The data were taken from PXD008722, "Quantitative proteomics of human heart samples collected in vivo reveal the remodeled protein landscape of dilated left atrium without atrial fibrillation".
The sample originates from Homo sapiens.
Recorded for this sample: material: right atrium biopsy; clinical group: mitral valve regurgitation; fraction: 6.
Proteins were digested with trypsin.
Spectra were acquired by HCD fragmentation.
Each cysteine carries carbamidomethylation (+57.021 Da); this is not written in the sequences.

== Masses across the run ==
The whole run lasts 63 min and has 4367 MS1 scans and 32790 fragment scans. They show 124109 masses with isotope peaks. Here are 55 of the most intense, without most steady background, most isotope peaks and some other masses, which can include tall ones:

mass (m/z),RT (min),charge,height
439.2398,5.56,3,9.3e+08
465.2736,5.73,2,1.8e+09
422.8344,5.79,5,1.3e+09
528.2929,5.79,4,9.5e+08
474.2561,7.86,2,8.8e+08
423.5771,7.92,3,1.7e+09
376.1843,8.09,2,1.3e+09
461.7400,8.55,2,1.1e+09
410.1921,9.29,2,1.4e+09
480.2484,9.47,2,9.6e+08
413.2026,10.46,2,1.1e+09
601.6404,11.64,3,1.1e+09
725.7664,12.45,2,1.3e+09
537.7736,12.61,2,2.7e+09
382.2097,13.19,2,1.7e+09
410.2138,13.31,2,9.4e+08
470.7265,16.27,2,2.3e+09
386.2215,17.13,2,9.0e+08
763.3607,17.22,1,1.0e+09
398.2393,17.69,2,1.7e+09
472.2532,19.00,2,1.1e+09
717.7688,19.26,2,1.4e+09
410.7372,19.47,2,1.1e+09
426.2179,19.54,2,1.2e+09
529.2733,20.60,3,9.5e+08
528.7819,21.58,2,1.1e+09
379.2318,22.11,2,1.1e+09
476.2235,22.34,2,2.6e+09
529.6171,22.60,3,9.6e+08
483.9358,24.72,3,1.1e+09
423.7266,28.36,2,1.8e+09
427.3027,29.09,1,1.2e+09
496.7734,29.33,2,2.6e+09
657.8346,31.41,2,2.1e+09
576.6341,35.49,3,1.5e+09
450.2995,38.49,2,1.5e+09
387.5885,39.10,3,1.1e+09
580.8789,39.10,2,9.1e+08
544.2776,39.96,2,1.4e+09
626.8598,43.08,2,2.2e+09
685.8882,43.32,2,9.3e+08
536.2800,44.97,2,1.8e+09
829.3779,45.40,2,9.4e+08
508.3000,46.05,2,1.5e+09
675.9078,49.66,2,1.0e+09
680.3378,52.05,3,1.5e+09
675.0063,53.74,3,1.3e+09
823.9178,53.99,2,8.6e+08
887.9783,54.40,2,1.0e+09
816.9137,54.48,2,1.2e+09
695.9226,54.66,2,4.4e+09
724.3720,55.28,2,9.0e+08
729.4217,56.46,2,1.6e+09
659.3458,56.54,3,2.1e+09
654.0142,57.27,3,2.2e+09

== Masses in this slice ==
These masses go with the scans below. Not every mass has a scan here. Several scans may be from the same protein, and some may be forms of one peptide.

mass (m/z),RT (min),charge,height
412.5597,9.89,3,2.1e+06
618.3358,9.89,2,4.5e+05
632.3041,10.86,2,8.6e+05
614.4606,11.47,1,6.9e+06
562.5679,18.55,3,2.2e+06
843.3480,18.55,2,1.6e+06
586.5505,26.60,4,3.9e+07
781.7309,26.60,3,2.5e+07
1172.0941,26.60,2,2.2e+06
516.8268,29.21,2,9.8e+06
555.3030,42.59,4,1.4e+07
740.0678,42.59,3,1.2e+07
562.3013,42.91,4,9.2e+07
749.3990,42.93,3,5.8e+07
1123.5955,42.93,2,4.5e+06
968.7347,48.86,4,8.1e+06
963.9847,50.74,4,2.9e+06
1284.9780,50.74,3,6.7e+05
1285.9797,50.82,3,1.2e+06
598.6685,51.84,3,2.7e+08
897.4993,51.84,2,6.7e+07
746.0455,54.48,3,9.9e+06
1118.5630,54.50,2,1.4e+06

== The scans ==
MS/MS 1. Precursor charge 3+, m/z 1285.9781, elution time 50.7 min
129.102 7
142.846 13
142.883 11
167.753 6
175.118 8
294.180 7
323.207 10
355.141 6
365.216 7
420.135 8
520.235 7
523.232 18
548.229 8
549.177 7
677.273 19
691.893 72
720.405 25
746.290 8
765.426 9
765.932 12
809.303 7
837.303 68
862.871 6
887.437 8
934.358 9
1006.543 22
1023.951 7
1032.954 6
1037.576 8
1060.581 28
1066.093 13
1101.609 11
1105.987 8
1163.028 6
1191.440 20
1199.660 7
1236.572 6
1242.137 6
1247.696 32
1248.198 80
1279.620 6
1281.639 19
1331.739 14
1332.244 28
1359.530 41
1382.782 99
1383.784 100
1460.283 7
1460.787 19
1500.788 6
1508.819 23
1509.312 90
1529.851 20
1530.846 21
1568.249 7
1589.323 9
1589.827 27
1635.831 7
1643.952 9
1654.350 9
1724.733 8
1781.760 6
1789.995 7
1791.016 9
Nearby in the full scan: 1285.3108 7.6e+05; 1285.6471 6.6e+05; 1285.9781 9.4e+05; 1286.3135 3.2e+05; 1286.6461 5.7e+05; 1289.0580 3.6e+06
Candidates, best first:
#1 KCCVECPPCPAPPVAGPSVFLFPPKPKDTLMISR isolated at M+3 0.90
From: Immunoglobulin heavy constant gamma 2 (IGHG2, P01859)
Ion assignments: y12 iso1 (1383.784), y12 (1382.782), y28++ iso1 (1509.312), y23++ iso1 (1248.198), y12++ (691.893), b6 (837.303), b11 (1359.530), y23++ (1247.696), y25++ iso1 (1332.244), y9 (1060.581), y6 (720.405), y28++ (1508.819), y13 iso1 (1530.846), y13 (1529.851), b9 (1191.440), b5 (677.273), y27++ iso1 (1460.787), internal PPCPA (523.232), y25++ (1331.739), y13++ iso1 (765.932), internal PPK (323.207), b7 (934.358), y13++ (765.426), y1 (175.118), b4 (548.229), internal CCV (420.135), b20++ (1105.987), y27++ (1460.283), internal CCVE (549.177), internal PPV (294.180), a4 (520.235), b19-NH3++ (1023.951), internal APPV (365.216), a6 (809.303), y15 (1789.995), internal CPP (355.141)

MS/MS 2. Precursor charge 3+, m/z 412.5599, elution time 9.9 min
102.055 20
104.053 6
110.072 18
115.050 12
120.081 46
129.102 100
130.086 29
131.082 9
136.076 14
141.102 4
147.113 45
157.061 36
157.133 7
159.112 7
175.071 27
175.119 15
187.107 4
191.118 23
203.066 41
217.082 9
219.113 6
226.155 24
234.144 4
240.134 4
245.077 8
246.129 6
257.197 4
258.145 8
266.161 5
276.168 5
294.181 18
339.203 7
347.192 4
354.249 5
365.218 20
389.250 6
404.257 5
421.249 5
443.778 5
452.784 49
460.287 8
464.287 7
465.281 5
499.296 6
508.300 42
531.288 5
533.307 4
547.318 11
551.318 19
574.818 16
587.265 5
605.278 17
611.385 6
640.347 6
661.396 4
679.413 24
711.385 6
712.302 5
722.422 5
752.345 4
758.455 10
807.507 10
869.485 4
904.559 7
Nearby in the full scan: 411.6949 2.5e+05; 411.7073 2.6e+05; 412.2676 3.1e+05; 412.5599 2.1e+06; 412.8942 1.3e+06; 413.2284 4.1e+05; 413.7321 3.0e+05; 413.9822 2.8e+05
Candidates, best first:
#1 SDEPKKSVAFK 0.99
From: Histone H1.0 (H1-0, P07305)
Ion assignments: y1-H2O (129.102), y8++ (452.784), imm. F (120.081), y1 (147.113), y9-H2O++ (508.300), b2 (203.066), y1-NH3 (130.086), a2 (175.071), y6 (679.413), internal PK (226.155), internal AF-CO (191.118), y3 (365.218), imm. E (102.055), y5 (551.318), y2 (294.181), y10++ (574.818), y7 (807.507), internal DE-CO (217.082), internal SVA (258.145), internal DE (245.077), internal SV-CO (159.112), y4 (464.287), y8 (904.559), internal PKKSVA (611.385), internal AF (219.113), y2-H2O (276.168), y7++ (404.257), internal PKK (354.249), y8-H2O++ (443.778), y5-H2O (533.307), y6-H2O (661.396), internal KK (257.197), internal SVA-H2O (240.134), internal SV (187.107)

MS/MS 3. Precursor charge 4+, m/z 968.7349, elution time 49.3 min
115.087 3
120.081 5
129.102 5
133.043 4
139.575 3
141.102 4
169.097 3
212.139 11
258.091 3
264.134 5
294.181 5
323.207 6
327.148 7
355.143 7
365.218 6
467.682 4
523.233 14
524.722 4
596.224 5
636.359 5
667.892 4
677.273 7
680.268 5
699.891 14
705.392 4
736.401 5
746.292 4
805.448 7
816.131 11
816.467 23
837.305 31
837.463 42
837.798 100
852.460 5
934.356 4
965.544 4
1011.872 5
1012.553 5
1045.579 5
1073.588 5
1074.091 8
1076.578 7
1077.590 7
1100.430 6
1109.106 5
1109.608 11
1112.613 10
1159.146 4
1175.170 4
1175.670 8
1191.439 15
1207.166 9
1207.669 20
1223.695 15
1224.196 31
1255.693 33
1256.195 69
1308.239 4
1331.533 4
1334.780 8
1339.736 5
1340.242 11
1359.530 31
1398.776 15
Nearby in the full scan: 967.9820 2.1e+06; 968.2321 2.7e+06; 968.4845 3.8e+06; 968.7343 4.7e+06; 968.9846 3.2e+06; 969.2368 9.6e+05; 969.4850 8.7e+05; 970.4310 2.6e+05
Candidates, best first:
#1 KCCVECPPCPAPPVAGPSVFLFPPKPKDTLM(+15.99)ISR isolated at M+3 0.90
From: Immunoglobulin heavy constant gamma 2 (IGHG2, P01859)
Ion assignments: y23+++ iso1 (837.798), y23++ iso1 (1256.195), y23+++ (837.463), y23++ (1255.693), b6 (837.305), y23-CH4SO++ iso1 (1224.196), b11 (1359.530), y22++ iso1 (1207.669), y12 (1398.776), b9 (1191.439), y23-CH4SO++ (1223.695), internal PPCPA (523.233), y12++ (699.891), y25++ iso1 (1340.242), y20++ iso1 (1109.608), y22++ (1207.166), y19++ iso1 (1074.091), y22-CH4SO++ iso1 (1175.670), y12-CH4SO (1334.780), internal CPP (355.143), b5 (677.273), y9 iso1 (1077.590), y9 (1076.578), internal PPK (323.207), internal APPV (365.218), b9++ (596.224), y6 (736.401), imm. F (120.081), internal PPV (294.181), y19++ (1073.588), y20++ (1109.106), b11++ (680.268), y25++ (1339.736), y12-CH4SO++ (667.892), imm. C(cam) (133.043), y22-CH4SO++ (1175.170), a11 (1331.533), b7++ (467.682), b7 (934.356)

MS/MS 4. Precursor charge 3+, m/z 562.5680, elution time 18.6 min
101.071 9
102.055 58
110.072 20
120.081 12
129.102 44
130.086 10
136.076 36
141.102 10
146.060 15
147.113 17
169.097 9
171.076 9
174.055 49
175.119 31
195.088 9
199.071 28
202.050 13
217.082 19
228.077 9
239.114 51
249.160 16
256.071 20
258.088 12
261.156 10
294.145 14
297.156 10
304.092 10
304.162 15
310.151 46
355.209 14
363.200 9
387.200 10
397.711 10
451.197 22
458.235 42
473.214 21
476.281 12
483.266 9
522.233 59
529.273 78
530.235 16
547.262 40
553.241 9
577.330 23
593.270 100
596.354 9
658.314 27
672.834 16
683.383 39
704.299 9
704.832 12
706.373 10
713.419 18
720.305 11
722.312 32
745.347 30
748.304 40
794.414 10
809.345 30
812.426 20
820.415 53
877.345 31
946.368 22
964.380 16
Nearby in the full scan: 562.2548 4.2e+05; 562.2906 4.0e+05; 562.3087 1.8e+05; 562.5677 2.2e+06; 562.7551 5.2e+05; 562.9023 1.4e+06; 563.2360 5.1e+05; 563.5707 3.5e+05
Candidates, best first:
#1 THAYGW(+31.99)ESEAAM(+15.99)ER 0.90
From: Cysteine desulfurase (NFS1, Q9Y697)
Ion assignments: y5 (593.270), y5-CH4SO (529.273), y4 (522.233), imm. E (102.055), b2 (239.114), b3 (310.151), y4-CH4SO (458.235), b6 (748.304), imm. Y (136.076), y6 (722.312), b7 (877.345), y1 (175.119), y7-CH4SO (745.347), y7 (809.345), y6-CH4SO (658.314), b8-H2O (946.368), y3 (451.197), b4 (473.214), imm. H (110.072), b8 (964.380), b5 (530.235), y2 (304.162), a6 (720.305), y3-CH4SO (387.200), y6-H2O (704.299)

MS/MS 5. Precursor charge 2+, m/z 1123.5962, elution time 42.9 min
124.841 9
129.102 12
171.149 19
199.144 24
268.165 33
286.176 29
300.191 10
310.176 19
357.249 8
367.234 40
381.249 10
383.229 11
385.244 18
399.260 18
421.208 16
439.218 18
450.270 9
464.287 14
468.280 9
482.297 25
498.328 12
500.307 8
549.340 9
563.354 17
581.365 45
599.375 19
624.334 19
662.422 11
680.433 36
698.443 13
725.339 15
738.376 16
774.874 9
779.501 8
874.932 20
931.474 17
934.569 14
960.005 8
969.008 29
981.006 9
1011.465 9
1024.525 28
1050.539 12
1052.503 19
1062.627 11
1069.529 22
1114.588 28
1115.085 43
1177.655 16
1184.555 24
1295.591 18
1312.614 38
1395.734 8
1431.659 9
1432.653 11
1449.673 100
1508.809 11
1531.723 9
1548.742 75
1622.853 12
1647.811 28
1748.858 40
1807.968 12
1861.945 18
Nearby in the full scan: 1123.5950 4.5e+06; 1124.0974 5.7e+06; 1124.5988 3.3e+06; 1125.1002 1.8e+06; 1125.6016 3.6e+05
Candidates, best first:
#1 VVSVLTVVHQDW(+31.99)LNGKEYK 0.90
From: Immunoglobulin heavy constant gamma 2 (IGHG2, P01859)
Ion assignments: y11 (1449.673), y12 (1548.742), b6-H2O (581.365), parent-NH3++ (1115.085), b4-H2O (367.234), y14 (1748.858), y10 (1312.614), b7-H2O (680.433), b3-H2O (268.165), b3 (286.176), b17++ (969.008), y17++ (1024.525), parent-H2O++ (1114.588), y13 (1647.811), y9 (1184.555), b2 (199.144), y8 (1069.529), y14++ (874.932), a2 (171.149), y5 (624.334), b6 (599.375), y8-NH3 (1052.503), y2 (310.176), y10-NH3 (1295.591), b4 (385.244), internal VSVL (399.260), y15 (1861.945), y3 (439.218), y15++ (931.474), y3-H2O (421.208), y6 (738.376), b11 (1177.655), y11++ (725.339), b9 (934.569), b7 (698.443), y1-H2O (129.102), b18++ (1050.539), b14 (1622.853), b16 (1807.968), b5 (498.328), b13 (1508.809), b10 (1062.627), y11-NH3 (1432.653), internal SVL (300.191), y16++ (981.006), y11-H2O (1431.659), y12++ (774.874), y12-NH3 (1531.723), a4 (357.249), b17-H2O++ (960.005), b8-H2O (779.501), b12 (1395.734)

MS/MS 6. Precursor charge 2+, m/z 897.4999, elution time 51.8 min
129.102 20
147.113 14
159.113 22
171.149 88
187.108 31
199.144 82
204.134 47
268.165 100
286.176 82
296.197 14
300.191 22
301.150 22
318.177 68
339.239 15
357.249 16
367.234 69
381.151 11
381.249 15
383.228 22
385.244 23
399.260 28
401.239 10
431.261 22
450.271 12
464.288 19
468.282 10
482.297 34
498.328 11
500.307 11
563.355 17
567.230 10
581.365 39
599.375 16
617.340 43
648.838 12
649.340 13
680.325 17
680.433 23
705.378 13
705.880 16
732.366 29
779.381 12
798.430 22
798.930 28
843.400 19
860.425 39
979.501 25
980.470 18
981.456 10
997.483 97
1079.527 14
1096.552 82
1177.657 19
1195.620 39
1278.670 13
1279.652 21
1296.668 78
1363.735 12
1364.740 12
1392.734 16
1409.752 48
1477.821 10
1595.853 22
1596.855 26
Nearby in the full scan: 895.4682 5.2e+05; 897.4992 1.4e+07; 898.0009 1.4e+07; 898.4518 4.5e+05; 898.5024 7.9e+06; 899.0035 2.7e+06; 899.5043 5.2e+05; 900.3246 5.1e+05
Against scan 5, this peptide measures about 452.19 Da lighter. Recurring here: that scan's b2, b3, b4, b5, b6 and b11. Moved by the same mass: that scan's y8 to 617.340 (y5 here), y9 to 732.366 (y6 here), y10 to 860.425 (y7 here), y11 to 997.483 (y8 here), y12 to 1096.552 (y9 here).
Candidates, best first:
#1 VVSVLTVVHQDWLNGK 0.99
From: Immunoglobulin heavy constant gamma 2 (IGHG2, P01859)
Ion assignments: b3-H2O (268.165), y8 (997.483), a2 (171.149), b3 (286.176), b2 (199.144), y9 (1096.552), y11 (1296.668), b4-H2O (367.234), y3 (318.177), y12 (1409.752), y2 (204.134), y5 (617.340), b6-H2O (581.365), y10 (1195.620), y7 (860.425), y2-NH3 (187.108), y6 (732.366), y14++ iso1 (798.930), internal VSVL (399.260), y14 iso1 (1596.855), b7-H2O (680.433), b4 (385.244), y4 (431.261), y3-NH3 (301.150), y14 (1595.853), y14++ (798.430), internal SVL (300.191), y11-NH3 (1279.652), y1-H2O (129.102), b11 (1177.657), y7-NH3 (843.400), y12-NH3 (1392.734), a4 (357.249), b6 (599.375), y12++ iso1 (705.880), y1 (147.113), y9-NH3 (1079.527), y11++ iso1 (649.340), y12++ (705.378), y11++ (648.838), b12 iso1 (1364.740), b12 (1363.735), b5 (498.328), internal HQD (381.151), internal SVLT (401.239), internal HQDW (567.230)

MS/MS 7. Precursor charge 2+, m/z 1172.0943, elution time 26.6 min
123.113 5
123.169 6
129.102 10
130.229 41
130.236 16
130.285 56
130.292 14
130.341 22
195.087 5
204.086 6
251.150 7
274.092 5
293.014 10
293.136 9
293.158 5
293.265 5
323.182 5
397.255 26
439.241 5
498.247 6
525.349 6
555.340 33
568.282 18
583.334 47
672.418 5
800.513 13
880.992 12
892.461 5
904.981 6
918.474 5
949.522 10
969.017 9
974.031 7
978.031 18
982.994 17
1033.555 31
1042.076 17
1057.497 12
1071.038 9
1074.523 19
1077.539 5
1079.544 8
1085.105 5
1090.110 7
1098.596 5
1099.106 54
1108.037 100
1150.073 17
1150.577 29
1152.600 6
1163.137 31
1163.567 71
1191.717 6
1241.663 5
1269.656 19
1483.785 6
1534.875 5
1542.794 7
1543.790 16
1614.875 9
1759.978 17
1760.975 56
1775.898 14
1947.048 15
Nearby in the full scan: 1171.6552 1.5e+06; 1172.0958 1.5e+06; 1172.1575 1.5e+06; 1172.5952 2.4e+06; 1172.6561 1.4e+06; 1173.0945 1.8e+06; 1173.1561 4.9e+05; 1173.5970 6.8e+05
Candidates, best first:
#1 GQPREPQVYTLPPSREEMTK 0.90
From: Immunoglobulin heavy constant gamma 2 (IGHG2, P01859) (or a close relative)
Ion assignments: parent-NH3++ (1163.567), b11 (1269.656), y9 (1074.523), b5 (568.282), b17++ (982.994), y15 (1775.898), y9-NH3 (1057.497), y1-H2O (129.102), y18-NH3++ (1071.038), y18++ (1079.544), b8 (892.461), a11 (1241.663), b16++ (918.474), b4 (439.241)

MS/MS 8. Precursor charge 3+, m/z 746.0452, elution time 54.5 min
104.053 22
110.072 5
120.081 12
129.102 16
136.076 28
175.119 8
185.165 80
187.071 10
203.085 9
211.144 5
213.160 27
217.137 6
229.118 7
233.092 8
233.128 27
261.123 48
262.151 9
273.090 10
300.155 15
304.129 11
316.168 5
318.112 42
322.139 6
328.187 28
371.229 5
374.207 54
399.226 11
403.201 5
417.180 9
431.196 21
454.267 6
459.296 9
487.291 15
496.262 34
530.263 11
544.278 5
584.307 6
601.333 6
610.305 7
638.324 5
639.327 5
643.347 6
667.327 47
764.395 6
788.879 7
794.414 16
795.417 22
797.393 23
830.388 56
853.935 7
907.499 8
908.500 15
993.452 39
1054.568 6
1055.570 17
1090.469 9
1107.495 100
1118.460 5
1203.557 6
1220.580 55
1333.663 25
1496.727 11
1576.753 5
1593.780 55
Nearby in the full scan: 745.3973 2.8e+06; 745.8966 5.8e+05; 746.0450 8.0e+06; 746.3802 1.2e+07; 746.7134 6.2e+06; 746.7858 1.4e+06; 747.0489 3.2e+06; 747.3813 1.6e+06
Candidates, best first:
#1 VLDAMLPYLINYYGNPHSR 0.99
From: Cysteine desulfurase (NFS1, Q9Y697)
Ion assignments: y9 (1107.495), a2 (185.165), y7 (830.388), y13 (1593.780), y10 (1220.580), internal LPY (374.207), internal PY (261.123), y6 (667.327), internal DAM (318.112), y8 (993.452), y4 (496.262), imm. Y (136.076), b3 (328.187), b2 (213.160), internal PY-CO (233.128), y11 (1333.663), y13++ (797.393), imm. M (104.053), internal LDAM (431.196), internal LPYL (487.291), internal LDA (300.155), b5 (530.263), b4 (399.226), y12 (1496.727), internal DA (187.071), internal AM (203.085), y2 (262.151), y9-NH3 (1090.469), y1 (175.119), y13-NH3++ (788.879), y14++ (853.935), y5 (610.305), internal LD (229.118), internal PYLIN (601.333), internal PYLINY (764.395), y10-NH3 (1203.557), b6 (643.347), y13-NH3 (1576.753), a4 (371.229), imm. H (110.072), internal AML (316.168), internal LP (211.144)
Further peaks fit a co-eluting peptide: YSALFLGVAYGATR/2 at m/z 744.89, with b3 (322.139), y6 (638.324), y8 (794.414), y9 (907.499), y10 (1054.568)

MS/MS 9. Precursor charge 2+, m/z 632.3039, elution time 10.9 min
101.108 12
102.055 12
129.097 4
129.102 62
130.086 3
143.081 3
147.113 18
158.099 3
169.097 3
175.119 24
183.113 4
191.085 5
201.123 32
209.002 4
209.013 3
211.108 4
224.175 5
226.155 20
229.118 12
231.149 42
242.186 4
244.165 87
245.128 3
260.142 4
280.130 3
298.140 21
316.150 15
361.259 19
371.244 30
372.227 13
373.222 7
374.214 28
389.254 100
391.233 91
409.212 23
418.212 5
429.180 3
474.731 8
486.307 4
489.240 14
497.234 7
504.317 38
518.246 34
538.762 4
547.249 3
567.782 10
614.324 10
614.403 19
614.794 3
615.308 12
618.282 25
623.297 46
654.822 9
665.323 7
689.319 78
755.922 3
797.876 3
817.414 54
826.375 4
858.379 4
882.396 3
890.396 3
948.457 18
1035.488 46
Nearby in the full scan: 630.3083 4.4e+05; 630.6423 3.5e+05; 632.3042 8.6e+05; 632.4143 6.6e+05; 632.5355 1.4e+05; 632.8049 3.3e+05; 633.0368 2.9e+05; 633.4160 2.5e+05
Candidates, best first:
#1 EVSMKAEDAQR 0.99
From: Protein XRP2 (RP2, O75695)
Ion assignments: y6 (689.319), y7 (817.414), parent-H2O++ (623.297), y9 (1035.488), y9++ (518.246), a2 (201.123), y3 (374.214), y5 (618.282), y1 (175.119), y7++ (409.212), b3-H2O (298.140), y8 (948.457), b3 (316.150), y4 (489.240), a1 (102.055), imm. K (101.108), b2 (229.118), y10++ (567.782), y8++ (474.731), internal SMKA (418.212), internal MK (260.142), b2-H2O (211.108), b4-H2O (429.180), b8 (890.396)

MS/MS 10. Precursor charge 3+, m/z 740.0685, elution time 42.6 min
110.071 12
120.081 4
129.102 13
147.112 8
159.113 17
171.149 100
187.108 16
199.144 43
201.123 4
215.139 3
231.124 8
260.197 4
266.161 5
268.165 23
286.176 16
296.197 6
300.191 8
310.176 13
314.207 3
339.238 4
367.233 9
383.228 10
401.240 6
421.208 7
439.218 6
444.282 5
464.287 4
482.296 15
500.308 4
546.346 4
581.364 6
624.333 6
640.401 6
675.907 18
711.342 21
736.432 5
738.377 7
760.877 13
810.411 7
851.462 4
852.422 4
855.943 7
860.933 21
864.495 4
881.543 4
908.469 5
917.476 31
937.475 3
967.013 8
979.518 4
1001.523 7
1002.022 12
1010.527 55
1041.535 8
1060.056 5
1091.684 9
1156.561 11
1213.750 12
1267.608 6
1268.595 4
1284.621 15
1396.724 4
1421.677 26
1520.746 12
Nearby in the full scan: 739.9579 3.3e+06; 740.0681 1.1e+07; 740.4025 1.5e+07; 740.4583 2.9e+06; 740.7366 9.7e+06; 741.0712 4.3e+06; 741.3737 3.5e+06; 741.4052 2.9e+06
Relative to scan 5, the neutral mass is about 27.99 Da lighter. Recurring here: that scan's b2, b3, y2, y3, y5 and y6. Shifted by that mass, divided by the ion's charge: that scan's y8 to 1041.535, y9 to 1156.561, y10 to 1284.621, y11 to 1421.677, y11++ to 711.342.
Candidates, best first:
#1 VVSVLTVVHQDW(+3.99)LNGKEYK 0.90
From: Immunoglobulin heavy constant gamma 2 (IGHG2, P01859)
Ion assignments: a2 (171.149), y17++ (1010.527), b2 (199.144), y15++ (917.476), y11 (1421.677), b3-H2O (268.165), y11++ (711.342), y14++ (860.933), internal VS-CO (159.113), b3 (286.176), internal VS (187.108), y10 (1284.621), y2 (310.176), y12++ (760.877), y1-H2O (129.102), y12 (1520.746), imm. H (110.071), y17-NH3++ (1002.022), y9 (1156.561), b4-H2O (367.233), internal SVL (300.191), y8 (1041.535), y16++ (967.013), y1 (147.112), y6 (738.377), y3-H2O (421.208), y13++ (810.411), y17-H2O++ (1001.523), y3 (439.218), b6-H2O (581.364), internal VLT-H2O (296.197), y5 (624.333), internal SVLT (401.240), y18++ (1060.056), y15-H2O++ (908.469), y7 (851.462), y14-NH3++ (852.422), internal TV (201.123), internal LT (215.139), internal VLT (314.207)

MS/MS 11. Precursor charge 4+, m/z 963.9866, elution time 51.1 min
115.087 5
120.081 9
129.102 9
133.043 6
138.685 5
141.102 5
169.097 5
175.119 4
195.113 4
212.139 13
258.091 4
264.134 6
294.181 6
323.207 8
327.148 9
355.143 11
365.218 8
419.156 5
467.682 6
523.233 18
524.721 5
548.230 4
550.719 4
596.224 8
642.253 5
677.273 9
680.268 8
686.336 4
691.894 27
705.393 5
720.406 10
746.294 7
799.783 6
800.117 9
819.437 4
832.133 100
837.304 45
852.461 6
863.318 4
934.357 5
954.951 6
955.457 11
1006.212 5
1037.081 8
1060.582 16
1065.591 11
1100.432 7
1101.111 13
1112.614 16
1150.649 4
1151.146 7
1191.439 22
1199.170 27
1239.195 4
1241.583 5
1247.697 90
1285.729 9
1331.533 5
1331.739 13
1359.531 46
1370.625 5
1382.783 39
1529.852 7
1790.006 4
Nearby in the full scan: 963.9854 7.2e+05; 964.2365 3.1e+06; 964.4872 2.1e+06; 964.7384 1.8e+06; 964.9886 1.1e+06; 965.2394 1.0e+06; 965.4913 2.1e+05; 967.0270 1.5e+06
Candidates, best first:
#1 KCCVECPPCPAPPVAGPSVFLFPPKPKDTLMISR 0.99
From: Immunoglobulin heavy constant gamma 2 (IGHG2, P01859)
Ion assignments: y23+++ (832.133), y23++ (1247.697), b11 (1359.531), b6 (837.304), y12 (1382.783), y12++ (691.894), y22++ (1199.170), b9 (1191.439), internal PPCPA (523.233), y9 (1060.582), y20++ (1101.111), y25++ (1331.739), y19++ (1065.591), internal CPP (355.143), y6 (720.406), b5 (677.273), y22+++ iso1 (800.117), imm. F (120.081), y11 (1285.729), internal PPK (323.207), internal APPV (365.218), y18++ (1037.081), b11++ (680.268), b9++ (596.224), y13 (1529.852), y21++ iso1 (1151.146), y22+++ (799.783), internal PPV (294.181), b7++ (467.682), imm. C(cam) (133.043), a11 (1331.533), y28+++ (1006.212), b7 (934.357), internal PA (169.097), internal PA-CO (141.102), b6++ (419.156), y23-NH3++ (1239.195), y21++ (1150.649), y1 (175.119), b4 (548.230), y15 (1790.006), internal PP (195.113), internal CP (258.091)

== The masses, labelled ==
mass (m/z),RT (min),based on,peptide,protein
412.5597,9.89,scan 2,SDEPKKSVAFK,H1-0
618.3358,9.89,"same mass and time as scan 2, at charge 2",SDEPKKSVAFK,H1-0
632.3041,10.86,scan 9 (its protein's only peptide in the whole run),EVSMKAEDAQR,RP2 (rests on one peptide)
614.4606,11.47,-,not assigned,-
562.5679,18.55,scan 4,THAYGW(+31.99)ESEAAM(+15.99)ER,NFS1
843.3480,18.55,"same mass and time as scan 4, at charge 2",THAYGW(+31.99)ESEAAM(+15.99)ER,NFS1
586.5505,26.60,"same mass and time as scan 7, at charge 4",GQPREPQVYTLPPSREEMTK,IGHG2 (or a close relative)
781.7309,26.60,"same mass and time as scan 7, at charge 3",GQPREPQVYTLPPSREEMTK,IGHG2 (or a close relative)
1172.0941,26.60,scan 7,GQPREPQVYTLPPSREEMTK,IGHG2 (or a close relative)
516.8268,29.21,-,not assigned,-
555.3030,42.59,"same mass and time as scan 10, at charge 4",VVSVLTVVHQDW(+3.99)LNGKEYK,IGHG2
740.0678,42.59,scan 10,VVSVLTVVHQDW(+3.99)LNGKEYK,IGHG2
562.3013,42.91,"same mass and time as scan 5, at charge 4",VVSVLTVVHQDW(+31.99)LNGKEYK,IGHG2
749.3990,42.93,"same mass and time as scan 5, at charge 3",VVSVLTVVHQDW(+31.99)LNGKEYK,IGHG2
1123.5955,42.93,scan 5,VVSVLTVVHQDW(+31.99)LNGKEYK,IGHG2
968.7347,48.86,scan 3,KCCVECPPCPAPPVAGPSVFLFPPKPKDTLM(+15.99)ISR isolated at M+3,IGHG2
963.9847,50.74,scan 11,KCCVECPPCPAPPVAGPSVFLFPPKPKDTLMISR,IGHG2
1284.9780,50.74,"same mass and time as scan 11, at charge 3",KCCVECPPCPAPPVAGPSVFLFPPKPKDTLMISR,IGHG2
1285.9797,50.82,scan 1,KCCVECPPCPAPPVAGPSVFLFPPKPKDTLMISR isolated at M+3,IGHG2
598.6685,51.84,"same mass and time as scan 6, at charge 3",VVSVLTVVHQDWLNGK,IGHG2
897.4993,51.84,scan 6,VVSVLTVVHQDWLNGK,IGHG2
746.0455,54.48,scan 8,VLDAMLPYLINYYGNPHSR,NFS1
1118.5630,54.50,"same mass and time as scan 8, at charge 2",VLDAMLPYLINYYGNPHSR,NFS1

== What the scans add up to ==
- Scans 1, 3, 5, 6, 7, 10 and 11: 4 peptides of Immunoglobulin heavy constant gamma 2 (IGHG2, P01859). These scans cover residues 101-134, 181-199 and 220-239 of its 395 residues. 1 of the peptides could also come from a close relative.
- Scans 4 and 8: 2 peptides of Cysteine desulfurase (NFS1, Q9Y697). These scans cover residues 73-105 of its 457 residues.